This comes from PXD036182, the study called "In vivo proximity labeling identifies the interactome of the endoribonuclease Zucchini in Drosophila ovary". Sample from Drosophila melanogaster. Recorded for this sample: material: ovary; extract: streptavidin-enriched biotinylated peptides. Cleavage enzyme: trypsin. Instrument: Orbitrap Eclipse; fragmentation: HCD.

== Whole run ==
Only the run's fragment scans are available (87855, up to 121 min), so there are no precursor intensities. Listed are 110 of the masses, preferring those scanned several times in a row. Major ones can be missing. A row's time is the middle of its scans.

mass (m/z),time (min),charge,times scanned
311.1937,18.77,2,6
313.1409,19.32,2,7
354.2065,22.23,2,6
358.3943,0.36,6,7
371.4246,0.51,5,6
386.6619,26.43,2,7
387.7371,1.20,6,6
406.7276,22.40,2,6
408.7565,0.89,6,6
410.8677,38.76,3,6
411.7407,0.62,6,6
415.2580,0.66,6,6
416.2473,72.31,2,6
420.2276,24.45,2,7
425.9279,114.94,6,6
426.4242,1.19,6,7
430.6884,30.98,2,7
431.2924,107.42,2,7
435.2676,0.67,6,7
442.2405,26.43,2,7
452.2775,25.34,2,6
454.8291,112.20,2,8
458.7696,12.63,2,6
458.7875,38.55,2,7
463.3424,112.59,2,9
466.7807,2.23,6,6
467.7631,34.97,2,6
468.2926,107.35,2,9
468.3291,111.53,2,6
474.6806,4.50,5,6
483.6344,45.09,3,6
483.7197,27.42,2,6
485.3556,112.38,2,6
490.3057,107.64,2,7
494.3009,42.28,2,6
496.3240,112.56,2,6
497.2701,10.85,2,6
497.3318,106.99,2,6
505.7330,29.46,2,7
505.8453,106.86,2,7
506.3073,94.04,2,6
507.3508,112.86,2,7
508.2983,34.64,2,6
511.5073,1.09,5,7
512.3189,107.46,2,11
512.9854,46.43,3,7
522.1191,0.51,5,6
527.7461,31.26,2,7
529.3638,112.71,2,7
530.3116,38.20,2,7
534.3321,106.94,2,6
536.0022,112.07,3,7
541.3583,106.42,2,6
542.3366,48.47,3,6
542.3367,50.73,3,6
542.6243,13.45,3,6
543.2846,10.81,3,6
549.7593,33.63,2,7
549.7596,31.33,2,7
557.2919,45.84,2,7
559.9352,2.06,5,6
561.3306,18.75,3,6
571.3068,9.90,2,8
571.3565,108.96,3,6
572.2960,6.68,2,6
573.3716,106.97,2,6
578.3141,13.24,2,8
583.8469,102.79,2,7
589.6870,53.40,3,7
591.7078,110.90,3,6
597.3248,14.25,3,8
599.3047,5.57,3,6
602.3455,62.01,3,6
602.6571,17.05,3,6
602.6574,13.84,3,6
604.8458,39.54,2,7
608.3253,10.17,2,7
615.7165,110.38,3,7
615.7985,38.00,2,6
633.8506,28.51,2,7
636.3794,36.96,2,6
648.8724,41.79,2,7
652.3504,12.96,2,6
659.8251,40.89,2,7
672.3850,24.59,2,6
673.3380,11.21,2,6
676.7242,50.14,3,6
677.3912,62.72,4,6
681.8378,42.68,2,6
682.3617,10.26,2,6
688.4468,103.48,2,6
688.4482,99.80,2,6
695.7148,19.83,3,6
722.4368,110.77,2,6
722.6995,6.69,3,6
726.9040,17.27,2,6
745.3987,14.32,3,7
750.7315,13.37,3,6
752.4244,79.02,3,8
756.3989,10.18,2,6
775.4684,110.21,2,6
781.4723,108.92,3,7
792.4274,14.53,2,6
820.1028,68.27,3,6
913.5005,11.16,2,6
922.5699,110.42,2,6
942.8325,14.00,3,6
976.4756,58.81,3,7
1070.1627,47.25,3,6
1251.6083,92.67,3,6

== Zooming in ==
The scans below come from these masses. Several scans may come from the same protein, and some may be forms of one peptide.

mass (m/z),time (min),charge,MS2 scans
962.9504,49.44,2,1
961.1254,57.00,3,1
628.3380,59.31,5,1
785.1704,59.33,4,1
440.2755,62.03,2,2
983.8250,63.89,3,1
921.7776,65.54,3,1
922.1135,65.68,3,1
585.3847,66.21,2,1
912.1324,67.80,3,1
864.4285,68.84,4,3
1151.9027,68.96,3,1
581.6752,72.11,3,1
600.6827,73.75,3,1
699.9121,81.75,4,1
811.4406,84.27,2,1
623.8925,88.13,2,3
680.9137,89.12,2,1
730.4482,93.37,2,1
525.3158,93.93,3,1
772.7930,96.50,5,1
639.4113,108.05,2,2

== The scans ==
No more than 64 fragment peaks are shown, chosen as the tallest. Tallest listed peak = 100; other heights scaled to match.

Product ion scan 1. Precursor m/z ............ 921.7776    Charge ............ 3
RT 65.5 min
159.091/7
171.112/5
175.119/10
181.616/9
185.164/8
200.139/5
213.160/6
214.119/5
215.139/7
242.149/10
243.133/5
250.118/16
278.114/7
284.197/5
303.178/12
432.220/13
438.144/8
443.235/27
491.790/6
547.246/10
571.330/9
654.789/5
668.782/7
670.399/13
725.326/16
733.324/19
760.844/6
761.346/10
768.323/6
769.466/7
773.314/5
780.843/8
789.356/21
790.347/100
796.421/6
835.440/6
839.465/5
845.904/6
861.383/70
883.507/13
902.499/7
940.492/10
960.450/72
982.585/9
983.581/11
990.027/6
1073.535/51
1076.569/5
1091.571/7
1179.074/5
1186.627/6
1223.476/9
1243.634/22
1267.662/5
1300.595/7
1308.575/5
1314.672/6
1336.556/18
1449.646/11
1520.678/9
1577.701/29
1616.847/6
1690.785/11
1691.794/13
Matches:
#1 NYC[+57.0215]YSYRESLLAGIIVAGWDEQR | confident, 99%
Peaks accounted for:
159.091/7 = imm(W)
171.112/5 = GI internal
175.119/10 = y1
181.616/9 = none
185.164/8 = IV-CO internal
200.139/5 = none
213.160/6 = IV internal
214.119/5 = none
215.139/7 = none
242.149/10 = LAG internal
243.133/5 = none
250.118/16 = a2
278.114/7 = b2
284.197/5 = GII internal
303.178/12 = y2
432.220/13 = y3
438.144/8 = b3
443.235/27 = none
491.790/6 = none
547.246/10 = y4
571.330/9 = none
654.789/5 = none
668.782/7 = b10++
670.399/13 = none
725.326/16 = b11++
733.324/19 = y5
760.844/6 = b12++
761.346/10 = b12++ 13C
768.323/6 = none
769.466/7 = none
773.314/5 = y6-NH3
780.843/8 = b13-NH3++
789.356/21 = b13++
790.347/100 = y6
796.421/6 = none
835.440/6 = none
839.465/5 = none
845.904/6 = b14++
861.383/70 = y7
883.507/13 = none
902.499/7 = none
940.492/10 = none
960.450/72 = y8
982.585/9 = none
983.581/11 = none
990.027/6 = none
1073.535/51 = y9
1076.569/5 = none
1091.571/7 = none
1179.074/5 = none
1186.627/6 = y10
1223.476/9 = b9
1243.634/22 = y11
1267.662/5 = none
1300.595/7 = none
1308.575/5 = none
1314.672/6 = y12
1336.556/18 = b10
1449.646/11 = b11
1520.678/9 = b12
1577.701/29 = b13
1616.847/6 = none
1690.785/11 = b14
1691.794/13 = b14 13C
Probably co-isolated: LTTNKEFLEKGSLEIVYVDYENIVNVVKPGNR/4 at m/z 920.99, with b2 at 215.139 | y4 at 443.235 | y5 at 571.330 | y6 at 670.399 | y7 at 769.466 | y8 at 883.507

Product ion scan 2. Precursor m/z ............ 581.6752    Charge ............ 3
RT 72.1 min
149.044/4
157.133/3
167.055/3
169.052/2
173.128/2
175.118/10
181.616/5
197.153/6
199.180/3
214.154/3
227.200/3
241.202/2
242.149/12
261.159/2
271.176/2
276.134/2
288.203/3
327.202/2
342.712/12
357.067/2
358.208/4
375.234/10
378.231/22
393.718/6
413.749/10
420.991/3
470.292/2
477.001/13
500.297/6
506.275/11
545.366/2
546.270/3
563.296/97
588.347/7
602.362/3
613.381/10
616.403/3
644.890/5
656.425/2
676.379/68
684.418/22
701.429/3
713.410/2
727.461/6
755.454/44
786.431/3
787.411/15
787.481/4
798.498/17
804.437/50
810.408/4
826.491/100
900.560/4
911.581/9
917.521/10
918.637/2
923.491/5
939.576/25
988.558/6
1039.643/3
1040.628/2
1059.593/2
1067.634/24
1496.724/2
Matches:
#1 RPFVIAAALQLGMSLR | confident, 99%
Peaks accounted for:
149.044/4 = none
157.133/3 = none
167.055/3 = none
169.052/2 = none
173.128/2 = none
175.118/10 = y1
181.616/5 = none
197.153/6 = none
199.180/3 = none
214.154/3 = LQ-CO internal
227.200/3 = none
241.202/2 = none
242.149/12 = LQ internal
261.159/2 = none
271.176/2 = y2-NH3
276.134/2 = none
288.203/3 = y2
327.202/2 = IAAA internal
342.712/12 = b6++
357.067/2 = none
358.208/4 = y3-NH3
375.234/10 = y3
378.231/22 = b7++
393.718/6 = y7-H2O++
413.749/10 = b8++
420.991/3 = none
470.292/2 = b9++
477.001/13 = none
500.297/6 = b4
506.275/11 = y4
545.366/2 = none
546.270/3 = y5-NH3
563.296/97 = y5
588.347/7 = none
602.362/3 = none
613.381/10 = b5
616.403/3 = none
644.890/5 = none
656.425/2 = a6
676.379/68 = y6
684.418/22 = b6
701.429/3 = none
713.410/2 = none
727.461/6 = a7
755.454/44 = b7
786.431/3 = y7-H2O
787.411/15 = y7-NH3
787.481/4 = none
798.498/17 = a8
804.437/50 = y7
810.408/4 = none
826.491/100 = b8
900.560/4 = none
911.581/9 = a9
917.521/10 = y8
918.637/2 = none
923.491/5 = none
939.576/25 = b9
988.558/6 = y9
1039.643/3 = a10
1040.628/2 = none
1059.593/2 = y10
1067.634/24 = b10
1496.724/2 = none
Probably co-isolated: GVNGPKADAIIIFQLGKILNSR/4 at m/z 581.84, with y5 at 602.362 | y7 at 787.481 | b9 at 810.408 | y8 at 900.560 | b10 at 923.491

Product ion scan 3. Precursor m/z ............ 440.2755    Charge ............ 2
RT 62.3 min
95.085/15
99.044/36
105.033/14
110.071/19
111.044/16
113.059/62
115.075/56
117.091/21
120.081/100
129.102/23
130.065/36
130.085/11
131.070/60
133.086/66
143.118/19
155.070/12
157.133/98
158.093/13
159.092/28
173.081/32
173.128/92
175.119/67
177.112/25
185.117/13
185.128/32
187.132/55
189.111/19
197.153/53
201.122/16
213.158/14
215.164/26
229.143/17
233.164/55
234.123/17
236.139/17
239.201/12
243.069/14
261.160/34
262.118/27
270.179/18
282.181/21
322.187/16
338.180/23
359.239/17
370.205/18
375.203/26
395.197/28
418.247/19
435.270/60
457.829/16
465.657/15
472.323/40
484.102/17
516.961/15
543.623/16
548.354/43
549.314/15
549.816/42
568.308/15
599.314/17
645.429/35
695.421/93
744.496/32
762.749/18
Matches:
#1 ALFIIFR | confident, 98%
Peaks accounted for:
95.085/15 = none
99.044/36 = none
105.033/14 = none
110.071/19 = none
111.044/16 = none
113.059/62 = none
115.075/56 = none
117.091/21 = none
120.081/100 = imm(F)
129.102/23 = none
130.065/36 = none
130.085/11 = none
131.070/60 = none
133.086/66 = none
143.118/19 = none
155.070/12 = none
157.133/98 = a2
158.093/13 = y1-NH3
159.092/28 = none
173.081/32 = none
173.128/92 = none
175.119/67 = y1
177.112/25 = none
185.117/13 = none
185.128/32 = b2
187.132/55 = none
189.111/19 = none
197.153/53 = none
201.122/16 = none
213.158/14 = none
215.164/26 = none
229.143/17 = none
233.164/55 = none
234.123/17 = none
236.139/17 = none
239.201/12 = none
243.069/14 = none
261.160/34 = none
262.118/27 = none
270.179/18 = none
282.181/21 = none
322.187/16 = y2
338.180/23 = none
359.239/17 = none
370.205/18 = none
375.203/26 = none
395.197/28 = none
418.247/19 = y3-NH3
435.270/60 = y3
457.829/16 = none
465.657/15 = none
472.323/40 = none
484.102/17 = none
516.961/15 = none
543.623/16 = none
548.354/43 = y4
549.314/15 = none
549.816/42 = none
568.308/15 = none
599.314/17 = none
645.429/35 = none
695.421/93 = y5
744.496/32 = none
762.749/18 = none

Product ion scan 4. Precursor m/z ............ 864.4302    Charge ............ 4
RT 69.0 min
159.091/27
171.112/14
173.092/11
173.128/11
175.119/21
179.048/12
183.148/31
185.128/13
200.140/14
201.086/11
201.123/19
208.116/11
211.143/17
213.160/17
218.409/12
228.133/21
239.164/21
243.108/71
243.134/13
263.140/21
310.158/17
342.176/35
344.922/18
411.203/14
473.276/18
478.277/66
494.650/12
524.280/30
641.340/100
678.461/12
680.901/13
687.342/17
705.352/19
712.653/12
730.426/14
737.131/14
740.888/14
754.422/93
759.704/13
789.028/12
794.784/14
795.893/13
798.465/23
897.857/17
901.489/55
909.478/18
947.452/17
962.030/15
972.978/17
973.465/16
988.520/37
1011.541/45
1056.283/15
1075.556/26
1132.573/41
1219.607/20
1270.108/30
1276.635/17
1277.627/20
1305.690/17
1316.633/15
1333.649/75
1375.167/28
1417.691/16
Matches:
#1 GGQVYSIPLGGMLTRESC[+57.0215]TIGGSGSSFIYGFVR at M+1 | fairly confident, 90%
Peaks accounted for:
159.091/27 = none
171.112/14 = LG internal
173.092/11 = none
173.128/11 = SI-CO internal
175.119/21 = y1
179.048/12 = none
183.148/31 = IP-CO internal
185.128/13 = none
200.140/14 = QV-CO internal
201.086/11 = none
201.123/19 = SI internal
208.116/11 = none
211.143/17 = IP internal
213.160/17 = none
218.409/12 = none
228.133/21 = QV internal
239.164/21 = none
243.108/71 = b3
243.134/13 = none
263.140/21 = VY internal
310.158/17 = none
342.176/35 = b4
344.922/18 = none
411.203/14 = none
473.276/18 = none
478.277/66 = y4
494.650/12 = none
524.280/30 = none
641.340/100 = y5
678.461/12 = none
680.901/13 = none
687.342/17 = b7-H2O
705.352/19 = b7
712.653/12 = none
730.426/14 = none
737.131/14 = none
740.888/14 = none
754.422/93 = y6
759.704/13 = none
789.028/12 = none
794.784/14 = none
795.893/13 = none
798.465/23 = none
897.857/17 = none
901.489/55 = y7
909.478/18 = none
947.452/17 = none
962.030/15 = none
972.978/17 = none
973.465/16 = none
988.520/37 = y8
1011.541/45 = none
1056.283/15 = none
1075.556/26 = y9
1132.573/41 = y10
1219.607/20 = y11
1270.108/30 = y24++
1276.635/17 = y12
1277.627/20 = none
1305.690/17 = none
1316.633/15 = y13-NH3
1333.649/75 = y13
1375.167/28 = y26++
1417.691/16 = none

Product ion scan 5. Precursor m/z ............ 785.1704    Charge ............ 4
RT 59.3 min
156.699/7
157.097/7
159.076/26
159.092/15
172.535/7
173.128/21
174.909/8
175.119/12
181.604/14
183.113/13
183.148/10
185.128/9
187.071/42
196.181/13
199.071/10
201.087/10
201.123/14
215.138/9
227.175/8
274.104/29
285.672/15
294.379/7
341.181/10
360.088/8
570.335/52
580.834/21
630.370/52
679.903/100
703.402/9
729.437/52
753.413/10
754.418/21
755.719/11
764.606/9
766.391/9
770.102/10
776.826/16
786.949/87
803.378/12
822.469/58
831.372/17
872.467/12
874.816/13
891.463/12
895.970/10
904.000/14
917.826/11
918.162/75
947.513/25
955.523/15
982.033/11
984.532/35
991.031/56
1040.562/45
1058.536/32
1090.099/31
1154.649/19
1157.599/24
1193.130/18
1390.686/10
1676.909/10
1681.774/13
Matches:
#1 GESLEDSIKVVSSYADVVVLRHPSPGAVAR | confident, 99%
Peaks accounted for:
156.699/7 = none
157.097/7 = none
159.076/26 = a2
159.092/15 = none
172.535/7 = none
173.128/21 = SL-CO internal
174.909/8 = none
175.119/12 = y1
181.604/14 = none
183.113/13 = SL-H2O internal
183.148/10 = none
185.128/9 = none
187.071/42 = b2
196.181/13 = none
199.071/10 = none
201.087/10 = none
201.123/14 = SL internal
215.138/9 = none
227.175/8 = none
274.104/29 = b3
285.672/15 = y6++
294.379/7 = none
341.181/10 = none
360.088/8 = none
570.335/52 = y6
580.834/21 = y11++
630.370/52 = y12++
679.903/100 = y13++
703.402/9 = none
729.437/52 = y14++
753.413/10 = none
754.418/21 = y8
755.719/11 = none
764.606/9 = none
766.391/9 = none
770.102/10 = none
776.826/16 = none
786.949/87 = y15++
803.378/12 = a8
822.469/58 = y16++
831.372/17 = b8
872.467/12 = none
874.816/13 = y25+++
891.463/12 = none
895.970/10 = none
904.000/14 = y17++
917.826/11 = y26+++
918.162/75 = none
947.513/25 = y18++
955.523/15 = y27+++
982.033/11 = y19-H2O++
984.532/35 = y28+++
991.031/56 = y19++
1040.562/45 = y20++
1058.536/32 = b10
1090.099/31 = y21++
1154.649/19 = none
1157.599/24 = b11
1193.130/18 = none
1390.686/10 = none
1676.909/10 = none
1681.774/13 = none

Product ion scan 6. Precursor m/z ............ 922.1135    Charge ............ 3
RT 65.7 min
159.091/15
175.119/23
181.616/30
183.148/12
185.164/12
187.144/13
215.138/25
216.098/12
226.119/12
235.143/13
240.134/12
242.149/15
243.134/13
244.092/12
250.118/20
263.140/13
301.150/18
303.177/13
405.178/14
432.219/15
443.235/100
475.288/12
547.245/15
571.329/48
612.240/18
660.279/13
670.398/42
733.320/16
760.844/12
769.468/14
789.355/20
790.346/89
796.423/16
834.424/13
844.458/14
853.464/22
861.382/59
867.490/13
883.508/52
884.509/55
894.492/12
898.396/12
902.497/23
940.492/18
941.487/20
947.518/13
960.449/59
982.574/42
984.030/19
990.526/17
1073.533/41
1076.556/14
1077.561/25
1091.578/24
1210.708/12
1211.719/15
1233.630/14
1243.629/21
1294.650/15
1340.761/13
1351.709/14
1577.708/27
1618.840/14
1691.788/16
Matches:
#1 NYC[+57.0215]YSYRESLLAGIIVAGWDEQR at M+1 | confident, 99%
Peaks accounted for:
159.091/15 = imm(W)
175.119/23 = y1
181.616/30 = none
183.148/12 = none
185.164/12 = none
187.144/13 = none
215.138/25 = none
216.098/12 = none
226.119/12 = none
235.143/13 = none
240.134/12 = none
242.149/15 = LAG internal
243.134/13 = none
244.092/12 = none
250.118/20 = a2
263.140/13 = none
301.150/18 = none
303.177/13 = y2
405.178/14 = none
432.219/15 = y3
443.235/100 = none
475.288/12 = none
547.245/15 = y4
571.329/48 = none
612.240/18 = b9++
660.279/13 = none
670.398/42 = none
733.320/16 = y5
760.844/12 = b12++
769.468/14 = none
789.355/20 = b13++
790.346/89 = y6
796.423/16 = none
834.424/13 = none
844.458/14 = none
853.464/22 = none
861.382/59 = y7
867.490/13 = none
883.508/52 = none
884.509/55 = none
894.492/12 = none
898.396/12 = none
902.497/23 = none
940.492/18 = none
941.487/20 = none
947.518/13 = none
960.449/59 = y8
982.574/42 = none
984.030/19 = none
990.526/17 = none
1073.533/41 = y9
1076.556/14 = none
1077.561/25 = none
1091.578/24 = none
1210.708/12 = none
1211.719/15 = none
1233.630/14 = none
1243.629/21 = y11
1294.650/15 = none
1340.761/13 = none
1351.709/14 = none
1577.708/27 = b13
1618.840/14 = none
1691.788/16 = none

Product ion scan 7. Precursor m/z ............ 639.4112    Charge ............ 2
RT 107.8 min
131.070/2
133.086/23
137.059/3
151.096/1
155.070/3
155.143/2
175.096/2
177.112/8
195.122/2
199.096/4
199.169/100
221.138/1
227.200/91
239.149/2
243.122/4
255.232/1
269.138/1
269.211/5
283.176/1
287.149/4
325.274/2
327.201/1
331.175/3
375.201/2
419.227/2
Matches: no peptide assigned

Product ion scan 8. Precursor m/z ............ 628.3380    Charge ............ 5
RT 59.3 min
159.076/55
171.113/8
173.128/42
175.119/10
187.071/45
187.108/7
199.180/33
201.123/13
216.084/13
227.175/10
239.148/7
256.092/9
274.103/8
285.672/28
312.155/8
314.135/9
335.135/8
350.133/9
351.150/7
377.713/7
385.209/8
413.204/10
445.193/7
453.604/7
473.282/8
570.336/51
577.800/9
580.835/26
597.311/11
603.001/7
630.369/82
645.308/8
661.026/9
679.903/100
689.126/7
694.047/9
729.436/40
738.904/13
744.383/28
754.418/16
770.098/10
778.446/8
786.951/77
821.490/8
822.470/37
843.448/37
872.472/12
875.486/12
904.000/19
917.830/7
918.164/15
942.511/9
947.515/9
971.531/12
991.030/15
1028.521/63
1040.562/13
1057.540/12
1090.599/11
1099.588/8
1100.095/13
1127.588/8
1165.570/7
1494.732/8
The same neutral mass as scan 5, at another charge and at about the same time. Recurring here: scan 5's y14++, y15++, y16++, y17++, y18++, y19++, y20++ and y26+++.
Matches:
#1 GESLEDSIKVVSSYADVVVLRHPSPGAVAR | confident, 99%
Peaks accounted for:
159.076/55 = a2
171.113/8 = AV internal
173.128/42 = SL-CO internal
175.119/10 = y1
187.071/45 = b2
187.108/7 = VS internal
199.180/33 = none
201.123/13 = SL internal
216.084/13 = none
227.175/10 = none
239.148/7 = none
256.092/9 = b3-H2O
274.103/8 = b3
285.672/28 = y6++
312.155/8 = none
314.135/9 = none
335.135/8 = none
350.133/9 = YAD internal
351.150/7 = none
377.713/7 = y8++
385.209/8 = ADVV internal
413.204/10 = none
445.193/7 = SLED internal
453.604/7 = y13+++
473.282/8 = y5
570.336/51 = y6
577.800/9 = none
580.835/26 = y11++
597.311/11 = none
603.001/7 = y17+++
630.369/82 = y12++
645.308/8 = none
661.026/9 = y19+++
679.903/100 = y13++
689.126/7 = none
694.047/9 = y20+++
729.436/40 = y14++
738.904/13 = none
744.383/28 = none
754.418/16 = y8
770.098/10 = none
778.446/8 = none
786.951/77 = y15++
821.490/8 = none
822.470/37 = y16++
843.448/37 = none
872.472/12 = none
875.486/12 = none
904.000/19 = y17++
917.830/7 = y26+++
918.164/15 = y26+++ 13C
942.511/9 = none
947.515/9 = y18++
971.531/12 = none
991.030/15 = y19++
1028.521/63 = none
1040.562/13 = y20++
1057.540/12 = none
1090.599/11 = none
1099.588/8 = none
1100.095/13 = none
1127.588/8 = none
1165.570/7 = none
1494.732/8 = b14

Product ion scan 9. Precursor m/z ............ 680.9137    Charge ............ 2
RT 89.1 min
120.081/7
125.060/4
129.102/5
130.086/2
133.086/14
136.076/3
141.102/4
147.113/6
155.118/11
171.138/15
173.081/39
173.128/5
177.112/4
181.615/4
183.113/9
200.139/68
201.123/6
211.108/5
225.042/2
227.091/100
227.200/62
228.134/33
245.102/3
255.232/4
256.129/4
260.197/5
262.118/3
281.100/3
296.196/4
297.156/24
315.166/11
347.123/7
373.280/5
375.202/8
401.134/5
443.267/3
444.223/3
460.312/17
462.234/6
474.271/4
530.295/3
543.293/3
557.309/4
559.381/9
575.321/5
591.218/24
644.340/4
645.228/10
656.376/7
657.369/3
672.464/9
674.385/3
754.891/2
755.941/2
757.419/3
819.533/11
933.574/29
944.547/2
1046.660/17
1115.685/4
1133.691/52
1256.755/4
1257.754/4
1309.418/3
Matches:
#1 NLSINFLVSLLK | confident, 99%
Peaks accounted for:
120.081/7 = imm(F)
125.060/4 = none
129.102/5 = y1-H2O
130.086/2 = y1-NH3
133.086/14 = none
136.076/3 = none
141.102/4 = none
147.113/6 = y1
155.118/11 = none
171.138/15 = none
173.081/39 = none
173.128/5 = LS-CO internal
177.112/4 = none
181.615/4 = none
183.113/9 = LS-H2O internal
200.139/68 = a2
201.123/6 = LS internal
211.108/5 = b2-NH3
225.042/2 = none
227.091/100 = none
227.200/62 = none
228.134/33 = b2
245.102/3 = none
255.232/4 = none
256.129/4 = none
260.197/5 = y2
262.118/3 = NF internal
281.100/3 = none
296.196/4 = none
297.156/24 = b3-H2O
315.166/11 = b3
347.123/7 = none
373.280/5 = y3
375.202/8 = INF internal
401.134/5 = none
443.267/3 = none
444.223/3 = none
460.312/17 = y4
462.234/6 = SINF internal
474.271/4 = NFLV internal
530.295/3 = none
543.293/3 = none
557.309/4 = none
559.381/9 = y5
575.321/5 = none
591.218/24 = none
644.340/4 = none
645.228/10 = none
656.376/7 = none
657.369/3 = none
672.464/9 = y6
674.385/3 = none
754.891/2 = none
755.941/2 = none
757.419/3 = none
819.533/11 = y7
933.574/29 = y8
944.547/2 = none
1046.660/17 = y9
1115.685/4 = y10-H2O
1133.691/52 = y10
1256.755/4 = none
1257.754/4 = none
1309.418/3 = none

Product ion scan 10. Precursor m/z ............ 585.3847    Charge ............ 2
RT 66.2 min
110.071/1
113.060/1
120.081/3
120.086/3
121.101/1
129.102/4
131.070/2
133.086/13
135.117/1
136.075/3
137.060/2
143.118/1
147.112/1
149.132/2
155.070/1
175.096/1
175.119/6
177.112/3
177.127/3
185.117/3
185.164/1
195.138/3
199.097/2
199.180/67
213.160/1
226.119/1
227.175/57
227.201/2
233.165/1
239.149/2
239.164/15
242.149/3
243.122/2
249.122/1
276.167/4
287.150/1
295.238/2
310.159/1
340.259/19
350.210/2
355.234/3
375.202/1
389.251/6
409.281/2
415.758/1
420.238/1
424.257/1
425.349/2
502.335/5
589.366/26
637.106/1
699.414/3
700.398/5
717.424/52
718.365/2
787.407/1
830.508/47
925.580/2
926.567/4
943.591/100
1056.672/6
Matches:
#1 IILLQSLLTR | confident, 99%
Peaks accounted for:
110.071/1 = none
113.060/1 = none
120.081/3 = none
120.086/3 = none
121.101/1 = none
129.102/4 = none
131.070/2 = none
133.086/13 = none
135.117/1 = none
136.075/3 = none
137.060/2 = none
143.118/1 = none
147.112/1 = none
149.132/2 = none
155.070/1 = none
175.096/1 = none
175.119/6 = y1
177.112/3 = none
177.127/3 = none
185.117/3 = none
185.164/1 = none
195.138/3 = none
199.097/2 = none
199.180/67 = a2
213.160/1 = none
226.119/1 = none
227.175/57 = b2
227.201/2 = none
233.165/1 = none
239.149/2 = none
239.164/15 = none
242.149/3 = LQ internal
243.122/2 = none
249.122/1 = none
276.167/4 = y2
287.150/1 = none
295.238/2 = none
310.159/1 = none
340.259/19 = b3
350.210/2 = y6-H2O++
355.234/3 = LLQ internal
375.202/1 = none
389.251/6 = y3
409.281/2 = none
415.758/1 = y7++
420.238/1 = none
424.257/1 = none
425.349/2 = none
502.335/5 = y4
589.366/26 = y5
637.106/1 = none
699.414/3 = y6-H2O
700.398/5 = y6-NH3
717.424/52 = y6
718.365/2 = none
787.407/1 = none
830.508/47 = y7
925.580/2 = y8-H2O
926.567/4 = y8-NH3
943.591/100 = y8
1056.672/6 = y9

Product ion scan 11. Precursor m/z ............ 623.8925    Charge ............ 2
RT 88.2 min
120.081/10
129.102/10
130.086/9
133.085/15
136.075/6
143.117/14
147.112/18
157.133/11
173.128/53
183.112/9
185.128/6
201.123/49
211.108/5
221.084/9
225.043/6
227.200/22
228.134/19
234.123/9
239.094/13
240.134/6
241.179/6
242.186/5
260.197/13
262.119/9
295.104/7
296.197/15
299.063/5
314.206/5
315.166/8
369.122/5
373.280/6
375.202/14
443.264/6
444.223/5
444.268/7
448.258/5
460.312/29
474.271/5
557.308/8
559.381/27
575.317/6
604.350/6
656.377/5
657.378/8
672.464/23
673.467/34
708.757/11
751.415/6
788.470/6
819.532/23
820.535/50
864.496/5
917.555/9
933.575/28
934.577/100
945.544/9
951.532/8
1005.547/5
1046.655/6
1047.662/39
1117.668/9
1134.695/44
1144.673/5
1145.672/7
Relative to scan 9, the neutral mass is about 114.04 Da lighter. Recurring here: that scan's y2, y3, y4, y5, y6, y7, y8 and y9. Moved by the same mass: scan 9's b3 to 201.123 (b2 here).
Matches:
#1 LSINFLVSLLK | fairly confident, 85%
#2 ISINFLVSLLK | doubtful, 10%
The sequence fits with Ile and with Leu.
Peaks accounted for, assuming the first:
120.081/10 = imm(F)
129.102/10 = y1-H2O
130.086/9 = y1-NH3
133.085/15 = none
136.075/6 = none
143.117/14 = none
147.112/18 = y1
157.133/11 = none
173.128/53 = a2
183.112/9 = b2-H2O
185.128/6 = none
201.123/49 = b2
211.108/5 = none
221.084/9 = none
225.043/6 = none
227.200/22 = none
228.134/19 = none
234.123/9 = none
239.094/13 = none
240.134/6 = none
241.179/6 = none
242.186/5 = y2-H2O
260.197/13 = y2
262.119/9 = none
295.104/7 = none
296.197/15 = b3-H2O
299.063/5 = none
314.206/5 = b3
315.166/8 = SIN internal
369.122/5 = none
373.280/6 = y3
375.202/14 = INF internal
443.264/6 = none
444.223/5 = none
444.268/7 = none
448.258/5 = none
460.312/29 = y4
474.271/5 = NFLV internal
557.308/8 = b5-H2O
559.381/27 = y5
575.317/6 = b5
604.350/6 = none
656.377/5 = none
657.378/8 = none
672.464/23 = y6
673.467/34 = none
708.757/11 = none
751.415/6 = none
788.470/6 = none
819.532/23 = y7
820.535/50 = none
864.496/5 = none
917.555/9 = none
933.575/28 = y8
934.577/100 = none
945.544/9 = none
951.532/8 = none
1005.547/5 = none
1046.655/6 = y9
1047.662/39 = none
1117.668/9 = none
1134.695/44 = none
1144.673/5 = none
1145.672/7 = none

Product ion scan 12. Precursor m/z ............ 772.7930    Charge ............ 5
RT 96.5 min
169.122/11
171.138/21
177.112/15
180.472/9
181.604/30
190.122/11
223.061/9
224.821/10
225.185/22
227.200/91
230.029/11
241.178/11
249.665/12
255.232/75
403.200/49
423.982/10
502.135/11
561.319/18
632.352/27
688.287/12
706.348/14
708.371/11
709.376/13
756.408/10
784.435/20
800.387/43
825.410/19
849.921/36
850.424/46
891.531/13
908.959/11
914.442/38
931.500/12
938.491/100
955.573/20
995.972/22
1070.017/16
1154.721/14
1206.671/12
Matches:
#1 DRPVDELLPGKIMASVFYEVSTRTQC[+57.0215]SFAAAMLR at M+1 | fairly confident, 90%
Peaks accounted for:
169.122/11 = none
171.138/21 = none
177.112/15 = none
180.472/9 = none
181.604/30 = none
190.122/11 = none
223.061/9 = none
224.821/10 = none
225.185/22 = none
227.200/91 = none
230.029/11 = none
241.178/11 = none
249.665/12 = none
255.232/75 = none
403.200/49 = IMAS internal
423.982/10 = none
502.135/11 = none
561.319/18 = y5
632.352/27 = y6
688.287/12 = none
706.348/14 = y12++
708.371/11 = none
709.376/13 = none
756.408/10 = none
784.435/20 = none
800.387/43 = y14++
825.410/19 = b7
849.921/36 = y15++
850.424/46 = y15++ 13C
891.531/13 = none
908.959/11 = none
914.442/38 = y16++
931.500/12 = none
938.491/100 = b8
955.573/20 = none
995.972/22 = y17++
1070.017/16 = none
1154.721/14 = none
1206.671/12 = none

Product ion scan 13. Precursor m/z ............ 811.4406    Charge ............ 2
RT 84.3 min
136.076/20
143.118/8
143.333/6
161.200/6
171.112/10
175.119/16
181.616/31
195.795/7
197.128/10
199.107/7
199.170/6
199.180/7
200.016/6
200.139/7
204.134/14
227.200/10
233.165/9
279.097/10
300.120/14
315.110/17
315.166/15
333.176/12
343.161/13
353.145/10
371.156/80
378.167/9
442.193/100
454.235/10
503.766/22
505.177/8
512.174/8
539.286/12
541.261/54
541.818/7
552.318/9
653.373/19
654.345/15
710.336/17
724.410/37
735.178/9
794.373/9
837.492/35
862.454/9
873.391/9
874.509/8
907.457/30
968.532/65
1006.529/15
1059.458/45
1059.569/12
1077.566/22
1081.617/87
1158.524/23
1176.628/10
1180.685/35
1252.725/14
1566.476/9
Matches:
#1 [-17.0265]-QSTAAVIMLAHLLDR | confident, 99%
Peaks accounted for:
136.076/20 = none
143.118/8 = AV-CO internal
143.333/6 = none
161.200/6 = none
171.112/10 = AV internal
175.119/16 = y1
181.616/31 = none
195.795/7 = none
197.128/10 = none
199.107/7 = none
199.170/6 = none
199.180/7 = none
200.016/6 = none
200.139/7 = none
204.134/14 = none
227.200/10 = none
233.165/9 = none
279.097/10 = none
300.120/14 = b3
315.110/17 = none
315.166/15 = none
333.176/12 = none
343.161/13 = a4
353.145/10 = b4-H2O
371.156/80 = b4
378.167/9 = none
442.193/100 = b5
454.235/10 = none
503.766/22 = none
505.177/8 = none
512.174/8 = none
539.286/12 = none
541.261/54 = b6
541.818/7 = none
552.318/9 = none
653.373/19 = y5
654.345/15 = b7
710.336/17 = none
724.410/37 = y6
735.178/9 = none
794.373/9 = none
837.492/35 = y7
862.454/9 = none
873.391/9 = none
874.509/8 = none
907.457/30 = none
968.532/65 = y8
1006.529/15 = none
1059.458/45 = none
1059.569/12 = none
1077.566/22 = none
1081.617/87 = y9
1158.524/23 = none
1176.628/10 = none
1180.685/35 = y10
1252.725/14 = none
1566.476/9 = none
Probably co-isolated: TPIMSTYLVAVVVGEYDYVEGK/3 at m/z 811.75, with b2 at 199.107 | y2 at 204.134 | y3 at 333.176 | y6 at 710.336 | b7 at 794.373 | b8 at 907.457 | b9 at 1006.529 | y9 at 1059.458 | b10 at 1077.566 | y10 at 1158.524 | b11 at 1176.628

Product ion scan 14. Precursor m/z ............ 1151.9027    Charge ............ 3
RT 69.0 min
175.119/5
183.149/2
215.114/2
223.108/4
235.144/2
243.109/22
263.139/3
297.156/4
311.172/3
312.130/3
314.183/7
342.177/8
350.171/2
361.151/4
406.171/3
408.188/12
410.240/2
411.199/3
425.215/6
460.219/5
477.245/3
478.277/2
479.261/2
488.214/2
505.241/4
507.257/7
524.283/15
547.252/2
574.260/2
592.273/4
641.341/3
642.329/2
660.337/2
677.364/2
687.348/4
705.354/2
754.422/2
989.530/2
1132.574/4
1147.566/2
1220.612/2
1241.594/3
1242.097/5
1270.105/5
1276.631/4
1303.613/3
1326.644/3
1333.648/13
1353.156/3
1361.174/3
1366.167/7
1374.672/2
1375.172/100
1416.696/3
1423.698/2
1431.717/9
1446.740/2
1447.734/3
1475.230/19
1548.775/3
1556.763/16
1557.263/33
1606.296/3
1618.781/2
Matches:
#1 GGQVYSIPLGGMLTRESC[+57.0215]TIGGSGSSFIYGFVR | confident, 99%
Peaks accounted for:
175.119/5 = y1
183.149/2 = none
215.114/2 = a3
223.108/4 = none
235.144/2 = VY-CO internal
243.109/22 = b3
263.139/3 = VY internal
297.156/4 = none
311.172/3 = none
312.130/3 = none
314.183/7 = a4
342.177/8 = b4
350.171/2 = VYS internal
361.151/4 = none
406.171/3 = none
408.188/12 = none
410.240/2 = none
411.199/3 = none
425.215/6 = none
460.219/5 = none
477.245/3 = a5
478.277/2 = y4
479.261/2 = none
488.214/2 = b5-NH3
505.241/4 = b5
507.257/7 = none
524.283/15 = none
547.252/2 = none
574.260/2 = b6-H2O
592.273/4 = b6
641.341/3 = y5
642.329/2 = none
660.337/2 = none
677.364/2 = a7
687.348/4 = b7-H2O
705.354/2 = b7
754.422/2 = y6
989.530/2 = none
1132.574/4 = y10
1147.566/2 = y21++
1220.612/2 = none
1241.594/3 = y23++
1242.097/5 = y23++ 13C
1270.105/5 = y24++
1276.631/4 = y12
1303.613/3 = none
1326.644/3 = y25++
1333.648/13 = y13
1353.156/3 = none
1361.174/3 = none
1366.167/7 = y26-H2O++
1374.672/2 = none
1375.172/100 = y26++
1416.696/3 = none
1423.698/2 = none
1431.717/9 = y27++
1446.740/2 = y14
1447.734/3 = y14 13C
1475.230/19 = y28++
1548.775/3 = none
1556.763/16 = y29++
1557.263/33 = y29++ 13C
1606.296/3 = y30++
1618.781/2 = none

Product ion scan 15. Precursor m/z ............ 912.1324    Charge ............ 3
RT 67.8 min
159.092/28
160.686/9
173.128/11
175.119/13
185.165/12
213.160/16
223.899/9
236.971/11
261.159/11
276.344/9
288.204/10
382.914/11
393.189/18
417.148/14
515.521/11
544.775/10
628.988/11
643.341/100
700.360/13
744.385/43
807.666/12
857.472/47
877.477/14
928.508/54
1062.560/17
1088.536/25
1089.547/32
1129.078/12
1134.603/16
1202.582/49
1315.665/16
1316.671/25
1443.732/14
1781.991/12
Matches:
#1 SKDLATFLWASAQLNC[+57.0215]ALTPEEIR | fairly confident, 90%
Peaks accounted for:
159.092/28 = imm(W)
160.686/9 = none
173.128/11 = none
175.119/13 = y1
185.165/12 = none
213.160/16 = none
223.899/9 = none
236.971/11 = none
261.159/11 = FL internal
276.344/9 = none
288.204/10 = y2
382.914/11 = none
393.189/18 = none
417.148/14 = none
515.521/11 = none
544.775/10 = y9++
628.988/11 = none
643.341/100 = y5
700.360/13 = none
744.385/43 = y6
807.666/12 = none
857.472/47 = y7
877.477/14 = none
928.508/54 = y8
1062.560/17 = b9
1088.536/25 = y9
1089.547/32 = y9 13C
1129.078/12 = none
1134.603/16 = none
1202.582/49 = y10
1315.665/16 = y11
1316.671/25 = y11 13C
1443.732/14 = y12
1781.991/12 = none

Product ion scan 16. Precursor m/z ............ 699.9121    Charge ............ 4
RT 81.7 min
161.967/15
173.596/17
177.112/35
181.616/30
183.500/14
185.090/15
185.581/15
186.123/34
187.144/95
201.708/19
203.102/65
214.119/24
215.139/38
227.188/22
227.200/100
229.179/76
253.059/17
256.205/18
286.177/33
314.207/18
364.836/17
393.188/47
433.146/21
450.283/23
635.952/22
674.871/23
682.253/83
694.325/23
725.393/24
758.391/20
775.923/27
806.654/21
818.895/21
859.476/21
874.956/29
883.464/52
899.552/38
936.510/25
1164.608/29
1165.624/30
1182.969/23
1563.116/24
Matches: no confident match

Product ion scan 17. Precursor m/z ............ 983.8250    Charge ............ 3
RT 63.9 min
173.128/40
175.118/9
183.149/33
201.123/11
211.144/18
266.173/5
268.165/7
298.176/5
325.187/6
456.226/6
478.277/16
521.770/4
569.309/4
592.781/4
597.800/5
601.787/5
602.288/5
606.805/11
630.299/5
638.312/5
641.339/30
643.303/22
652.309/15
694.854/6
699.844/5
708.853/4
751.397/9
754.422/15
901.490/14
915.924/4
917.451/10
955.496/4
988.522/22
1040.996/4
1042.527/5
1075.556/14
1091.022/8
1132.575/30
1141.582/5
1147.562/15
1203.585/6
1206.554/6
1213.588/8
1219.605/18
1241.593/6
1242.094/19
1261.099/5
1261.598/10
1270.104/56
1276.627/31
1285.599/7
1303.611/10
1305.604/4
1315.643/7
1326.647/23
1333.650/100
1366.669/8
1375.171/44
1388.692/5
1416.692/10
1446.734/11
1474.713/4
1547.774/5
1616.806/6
Against scan 14, this peptide measures about 504.23 Da lighter. Shared peaks include that scan's y12, y13, y14, y21++, y23++, y24++, y25++ and y26++. Moved by the same mass: that scan's b7 to 201.123 (b2 here).
Matches:
#1 SIPLGGMLTRESC[+57.0215]TIGGSGSSFIYGFVR | confident, 99%
Peaks accounted for:
173.128/40 = a2
175.118/9 = y1
183.149/33 = IP-CO internal
201.123/11 = b2
211.144/18 = IP internal
266.173/5 = none
268.165/7 = PLG internal
298.176/5 = b3
325.187/6 = PLGG internal
456.226/6 = PLGGM internal
478.277/16 = y4
521.770/4 = none
569.309/4 = b11-H2O++
592.781/4 = none
597.800/5 = none
601.787/5 = none
602.288/5 = none
606.805/11 = none
630.299/5 = y12-NH3++
638.312/5 = none
641.339/30 = y5
643.303/22 = none
652.309/15 = none
694.854/6 = none
699.844/5 = none
708.853/4 = none
751.397/9 = none
754.422/15 = y6
901.490/14 = y7
915.924/4 = none
917.451/10 = none
955.496/4 = none
988.522/22 = y8
1040.996/4 = none
1042.527/5 = none
1075.556/14 = y9
1091.022/8 = y20++
1132.575/30 = y10
1141.582/5 = none
1147.562/15 = y21++
1203.585/6 = none
1206.554/6 = none
1213.588/8 = none
1219.605/18 = y11
1241.593/6 = y23++
1242.094/19 = none
1261.099/5 = y24-H2O++
1261.598/10 = y24-NH3++
1270.104/56 = y24++
1276.627/31 = y12
1285.599/7 = none
1303.611/10 = none
1305.604/4 = none
1315.643/7 = y13-H2O
1326.647/23 = y25++
1333.650/100 = y13
1366.669/8 = y26-NH3++
1375.171/44 = y26++
1388.692/5 = none
1416.692/10 = none
1446.734/11 = y14
1474.713/4 = none
1547.774/5 = y15
1616.806/6 = b15

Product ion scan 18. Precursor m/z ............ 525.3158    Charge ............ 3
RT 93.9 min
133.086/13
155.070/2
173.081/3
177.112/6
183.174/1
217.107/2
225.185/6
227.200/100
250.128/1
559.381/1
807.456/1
Matches:
#1 NVNLSINFLVSLLK | tentative, 60%
Peaks accounted for:
133.086/13 = none
155.070/2 = none
173.081/3 = none
177.112/6 = none
183.174/1 = none
217.107/2 = none
225.185/6 = none
227.200/100 = none
250.128/1 = none
559.381/1 = y5
807.456/1 = none

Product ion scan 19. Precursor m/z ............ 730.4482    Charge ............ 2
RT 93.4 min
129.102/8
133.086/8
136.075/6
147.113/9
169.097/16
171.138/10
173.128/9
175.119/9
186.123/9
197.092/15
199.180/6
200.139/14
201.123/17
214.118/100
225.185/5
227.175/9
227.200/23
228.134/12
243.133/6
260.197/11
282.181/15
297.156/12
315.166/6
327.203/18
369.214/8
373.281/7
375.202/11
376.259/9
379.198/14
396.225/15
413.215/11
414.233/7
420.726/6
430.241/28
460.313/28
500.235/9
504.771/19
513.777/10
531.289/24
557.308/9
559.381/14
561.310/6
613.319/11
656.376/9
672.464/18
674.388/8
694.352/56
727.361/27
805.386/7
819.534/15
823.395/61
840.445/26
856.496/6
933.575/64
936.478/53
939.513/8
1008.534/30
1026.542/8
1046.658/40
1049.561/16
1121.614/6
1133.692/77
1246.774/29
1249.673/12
Against scan 9, this peptide measures about 99.07 Da heavier. Recurring here: scan 9's y3, y4, y5, y6, y7, y8, y9 and y10. Shifted by that mass: scan 9's b2 to 327.203 (b3 here), b3 to 414.233 (b4 here).
Matches:
#1 VNLSINFLVSLLK | confident, 99%
Peaks accounted for:
129.102/8 = y1-H2O
133.086/8 = none
136.075/6 = none
147.113/9 = y1
169.097/16 = none
171.138/10 = none
173.128/9 = LS-CO internal
175.119/9 = none
186.123/9 = a2
197.092/15 = b2-NH3
199.180/6 = LL-CO internal
200.139/14 = NL-CO internal
201.123/17 = LS internal
214.118/100 = b2
225.185/5 = none
227.175/9 = LL internal
227.200/23 = none
228.134/12 = NL internal
243.133/6 = none
260.197/11 = y2
282.181/15 = none
297.156/12 = NLS-H2O internal
315.166/6 = NLS internal
327.203/18 = b3
369.214/8 = none
373.281/7 = y3
375.202/11 = INF internal
376.259/9 = none
379.198/14 = none
396.225/15 = b4-H2O
413.215/11 = none
414.233/7 = b4
420.726/6 = none
430.241/28 = none
460.313/28 = y4
500.235/9 = none
504.771/19 = none
513.777/10 = none
531.289/24 = none
557.308/9 = none
559.381/14 = y5
561.310/6 = none
613.319/11 = none
656.376/9 = none
672.464/18 = y6
674.388/8 = none
694.352/56 = none
727.361/27 = none
805.386/7 = none
819.534/15 = y7
823.395/61 = none
840.445/26 = none
856.496/6 = none
933.575/64 = y8
936.478/53 = none
939.513/8 = none
1008.534/30 = none
1026.542/8 = none
1046.658/40 = y9
1049.561/16 = none
1121.614/6 = none
1133.692/77 = y10
1246.774/29 = y11
1249.673/12 = none

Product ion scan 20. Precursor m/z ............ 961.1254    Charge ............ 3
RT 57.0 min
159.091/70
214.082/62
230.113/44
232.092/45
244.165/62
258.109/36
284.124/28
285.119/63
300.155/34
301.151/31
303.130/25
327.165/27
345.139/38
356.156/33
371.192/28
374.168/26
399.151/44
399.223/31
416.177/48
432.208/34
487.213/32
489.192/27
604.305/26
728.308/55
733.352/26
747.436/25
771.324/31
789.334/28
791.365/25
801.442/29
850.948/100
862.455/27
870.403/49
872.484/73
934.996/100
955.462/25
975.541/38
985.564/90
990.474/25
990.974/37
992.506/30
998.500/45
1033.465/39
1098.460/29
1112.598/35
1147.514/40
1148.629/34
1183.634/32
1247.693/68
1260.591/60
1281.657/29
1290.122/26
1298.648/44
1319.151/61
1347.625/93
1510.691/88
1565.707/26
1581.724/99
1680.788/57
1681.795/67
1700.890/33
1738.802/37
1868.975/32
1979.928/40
Matches:
#1 SGSAADTQAIADIVAYSLNYHENQTNK | confident, 99%
Peaks accounted for:
159.091/70 = none
214.082/62 = b3-H2O
230.113/44 = SAA internal
232.092/45 = b3
244.165/62 = none
258.109/36 = AAD internal
284.124/28 = none
285.119/63 = b4-H2O
300.155/34 = IAD internal
301.151/31 = TQA internal
303.130/25 = b4
327.165/27 = none
345.139/38 = DTQ internal
356.156/33 = b5-H2O
371.192/28 = AIAD internal
374.168/26 = b5
399.151/44 = none
399.223/31 = ADIV internal
416.177/48 = ADTQ internal
432.208/34 = none
487.213/32 = none
489.192/27 = b6
604.305/26 = y5
728.308/55 = none
733.352/26 = y6
747.436/25 = none
771.324/31 = b9-H2O
789.334/28 = b9
791.365/25 = y13++
801.442/29 = none
850.948/100 = none
862.455/27 = none
870.403/49 = y7
872.484/73 = none
934.996/100 = none
955.462/25 = none
975.541/38 = none
985.564/90 = none
990.474/25 = y17++
990.974/37 = y17++ 13C
992.506/30 = none
998.500/45 = none
1033.465/39 = y8
1098.460/29 = none
1112.598/35 = none
1147.514/40 = y9
1148.629/34 = none
1183.634/32 = none
1247.693/68 = none
1260.591/60 = y10
1281.657/29 = none
1290.122/26 = y23++
1298.648/44 = none
1319.151/61 = none
1347.625/93 = y11
1510.691/88 = y12
1565.707/26 = none
1581.724/99 = y13
1680.788/57 = y14
1681.795/67 = y14 13C
1700.890/33 = none
1738.802/37 = none
1868.975/32 = none
1979.928/40 = y17
Probably co-isolated: KGSITSVQAIYVPADDLTDPAPATTFAHLDATTVLSR/4 at m/z 961.50, with y7 at 747.436 | b8 at 801.442 | y8 at 862.455 | b9 at 872.484 | y9 at 975.541 | b10 at 985.564 | y10 at 1112.598 | b11 at 1148.629 | y11 at 1183.634 | b12 at 1247.693 | y16 at 1700.890 | y18 at 1868.975

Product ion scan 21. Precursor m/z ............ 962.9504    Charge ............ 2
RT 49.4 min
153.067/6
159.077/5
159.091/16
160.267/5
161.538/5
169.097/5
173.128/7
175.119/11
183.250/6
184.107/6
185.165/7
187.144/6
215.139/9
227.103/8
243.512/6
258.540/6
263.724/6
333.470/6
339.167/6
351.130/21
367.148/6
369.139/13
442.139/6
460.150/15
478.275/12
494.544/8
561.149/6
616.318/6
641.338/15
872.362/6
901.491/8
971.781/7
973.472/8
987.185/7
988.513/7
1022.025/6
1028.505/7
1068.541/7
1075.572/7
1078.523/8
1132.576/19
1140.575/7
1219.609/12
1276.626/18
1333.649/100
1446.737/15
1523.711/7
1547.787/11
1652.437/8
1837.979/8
Matches:
#1 ESC[+57.0215]TIGGSGSSFIYGFVR at M+1 | confident, 99%
Peaks accounted for:
153.067/6 = none
159.077/5 = none
159.091/16 = none
160.267/5 = none
161.538/5 = none
169.097/5 = none
173.128/7 = none
175.119/11 = y1
183.250/6 = none
184.107/6 = none
185.165/7 = none
187.144/6 = TI-CO internal
215.139/9 = TI internal
227.103/8 = none
243.512/6 = none
258.540/6 = none
263.724/6 = none
333.470/6 = none
339.167/6 = none
351.130/21 = none
367.148/6 = none
369.139/13 = none
442.139/6 = none
460.150/15 = b4-H2O
478.275/12 = y4
494.544/8 = none
561.149/6 = none
616.318/6 = none
641.338/15 = y5
872.362/6 = none
901.491/8 = y7
971.781/7 = none
973.472/8 = none
987.185/7 = none
988.513/7 = y8
1022.025/6 = none
1028.505/7 = none
1068.541/7 = none
1075.572/7 = none
1078.523/8 = none
1132.576/19 = y10
1140.575/7 = none
1219.609/12 = y11
1276.626/18 = y12
1333.649/100 = y13
1446.737/15 = y14
1523.711/7 = none
1547.787/11 = y15
1652.437/8 = none
1837.979/8 = none

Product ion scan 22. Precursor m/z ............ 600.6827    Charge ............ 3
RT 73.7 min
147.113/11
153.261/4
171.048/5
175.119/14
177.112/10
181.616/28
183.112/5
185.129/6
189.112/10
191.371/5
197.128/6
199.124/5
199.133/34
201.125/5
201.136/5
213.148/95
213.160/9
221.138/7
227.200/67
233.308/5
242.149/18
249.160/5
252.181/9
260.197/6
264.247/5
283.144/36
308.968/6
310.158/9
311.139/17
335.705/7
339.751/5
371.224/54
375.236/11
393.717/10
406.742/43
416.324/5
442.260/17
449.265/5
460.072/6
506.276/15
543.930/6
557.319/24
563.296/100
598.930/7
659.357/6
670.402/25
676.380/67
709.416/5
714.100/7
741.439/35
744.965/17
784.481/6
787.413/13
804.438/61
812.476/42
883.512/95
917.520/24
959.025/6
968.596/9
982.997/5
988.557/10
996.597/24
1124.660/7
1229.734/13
Compared with scan 2, this peptide measures about 57.02 Da heavier. The peaks in common include that scan's y1, y3, y4, y5, y6, y7, y8 and y9. Moved by the same mass, divided by the ion's charge: scan 2's b4 to 557.319, b5 to 670.402, b6 to 741.439, b6++ to 371.224, b7 to 812.476.
Matches:
#1 [+57.0215]-RPFVIAAALQLGMSLR | tentative, 50%
Peaks accounted for:
147.113/11 = none
153.261/4 = none
171.048/5 = none
175.119/14 = y1
177.112/10 = none
181.616/28 = none
183.112/5 = SL-H2O internal
185.129/6 = IA internal
189.112/10 = none
191.371/5 = none
197.128/6 = none
199.124/5 = none
199.133/34 = none
201.125/5 = SL internal
201.136/5 = none
213.148/95 = none
213.160/9 = VI internal
221.138/7 = none
227.200/67 = none
233.308/5 = none
242.149/18 = LQ internal
249.160/5 = none
252.181/9 = none
260.197/6 = none
264.247/5 = none
283.144/36 = none
308.968/6 = none
310.158/9 = none
311.139/17 = none
335.705/7 = b5++
339.751/5 = none
371.224/54 = b6++
375.236/11 = y3
393.717/10 = y7-H2O++
406.742/43 = b7++
416.324/5 = none
442.260/17 = b8++
449.265/5 = none
460.072/6 = none
506.276/15 = y4
543.930/6 = none
557.319/24 = b4
563.296/100 = y5
598.930/7 = none
659.357/6 = y6-NH3
670.402/25 = b5
676.380/67 = y6
709.416/5 = none
714.100/7 = none
741.439/35 = b6
744.965/17 = none
784.481/6 = a7
787.413/13 = y7-NH3
804.438/61 = y7
812.476/42 = b7
883.512/95 = b8
917.520/24 = y8
959.025/6 = none
968.596/9 = a9
982.997/5 = none
988.557/10 = y9
996.597/24 = b9
1124.660/7 = b10
1229.734/13 = none

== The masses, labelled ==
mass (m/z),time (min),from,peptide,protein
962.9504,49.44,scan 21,ESC[+57.0215]TIGGSGSSFIYGFVR at M+1,Prosbeta1
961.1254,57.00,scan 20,SGSAADTQAIADIVAYSLNYHENQTNK,Prosbeta1
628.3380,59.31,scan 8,GESLEDSIKVVSSYADVVVLRHPSPGAVAR,r
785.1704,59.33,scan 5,GESLEDSIKVVSSYADVVVLRHPSPGAVAR,r
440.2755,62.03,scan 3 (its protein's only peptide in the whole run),ALFIIFR,GstT3 (rests on one peptide)
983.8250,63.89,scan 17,SIPLGGMLTRESC[+57.0215]TIGGSGSSFIYGFVR,Prosbeta1
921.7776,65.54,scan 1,NYC[+57.0215]YSYRESLLAGIIVAGWDEQR,Prosbeta1
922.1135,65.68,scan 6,NYC[+57.0215]YSYRESLLAGIIVAGWDEQR at M+1,Prosbeta1
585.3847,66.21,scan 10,IILLQSLLTR,r
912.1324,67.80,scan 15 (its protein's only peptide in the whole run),SKDLATFLWASAQLNC[+57.0215]ALTPEEIR,LD45607p (Q7KTG0) (rests on one peptide)
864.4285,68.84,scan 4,GGQVYSIPLGGMLTRESC[+57.0215]TIGGSGSSFIYGFVR at M+1,Prosbeta1
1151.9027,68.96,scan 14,GGQVYSIPLGGMLTRESC[+57.0215]TIGGSGSSFIYGFVR,Prosbeta1
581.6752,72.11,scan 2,RPFVIAAALQLGMSLR,r
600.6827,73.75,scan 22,[+57.0215]-RPFVIAAALQLGMSLR (uncertain),"r, if the peptide is right"
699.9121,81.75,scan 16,unknown,-
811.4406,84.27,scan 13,[-17.0265]-QSTAAVIMLAHLLDR,r
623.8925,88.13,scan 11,LSINFLVSLLK,RpL10Ab
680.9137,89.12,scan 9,NLSINFLVSLLK,RpL10Ab
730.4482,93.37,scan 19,VNLSINFLVSLLK,RpL10Ab
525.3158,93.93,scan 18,NVNLSINFLVSLLK (uncertain),"RpL10Ab, if the peptide is right"
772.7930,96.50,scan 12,DRPVDELLPGKIMASVFYEVSTRTQC[+57.0215]SFAAAMLR at M+1,r
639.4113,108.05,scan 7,unknown,-

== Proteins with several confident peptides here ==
- Scans 1, 4, 6, 14, 17, 20 and 21: 5 peptides of Proteasome subunit beta (Prosbeta1, Q95SA6). These scans cover residues 61-87 and 100-155 of its 224 residues.
- Scans 2, 5, 8, 10, 12 and 13: 5 peptides of Multifunctional protein r (r, P05990). These scans cover residues 824-839, 858-867, 1609-1623, 1948-1981 and 1999-2028 of its 2224 residues. Scan 22 may belong here too.
- Scans 9, 11 and 19: 3 peptides of Large ribosomal subunit protein uL1 (RpL10Ab, Q9VTP4). These scans cover residues 183-195 of its 217 residues. Scan 18 may belong here too.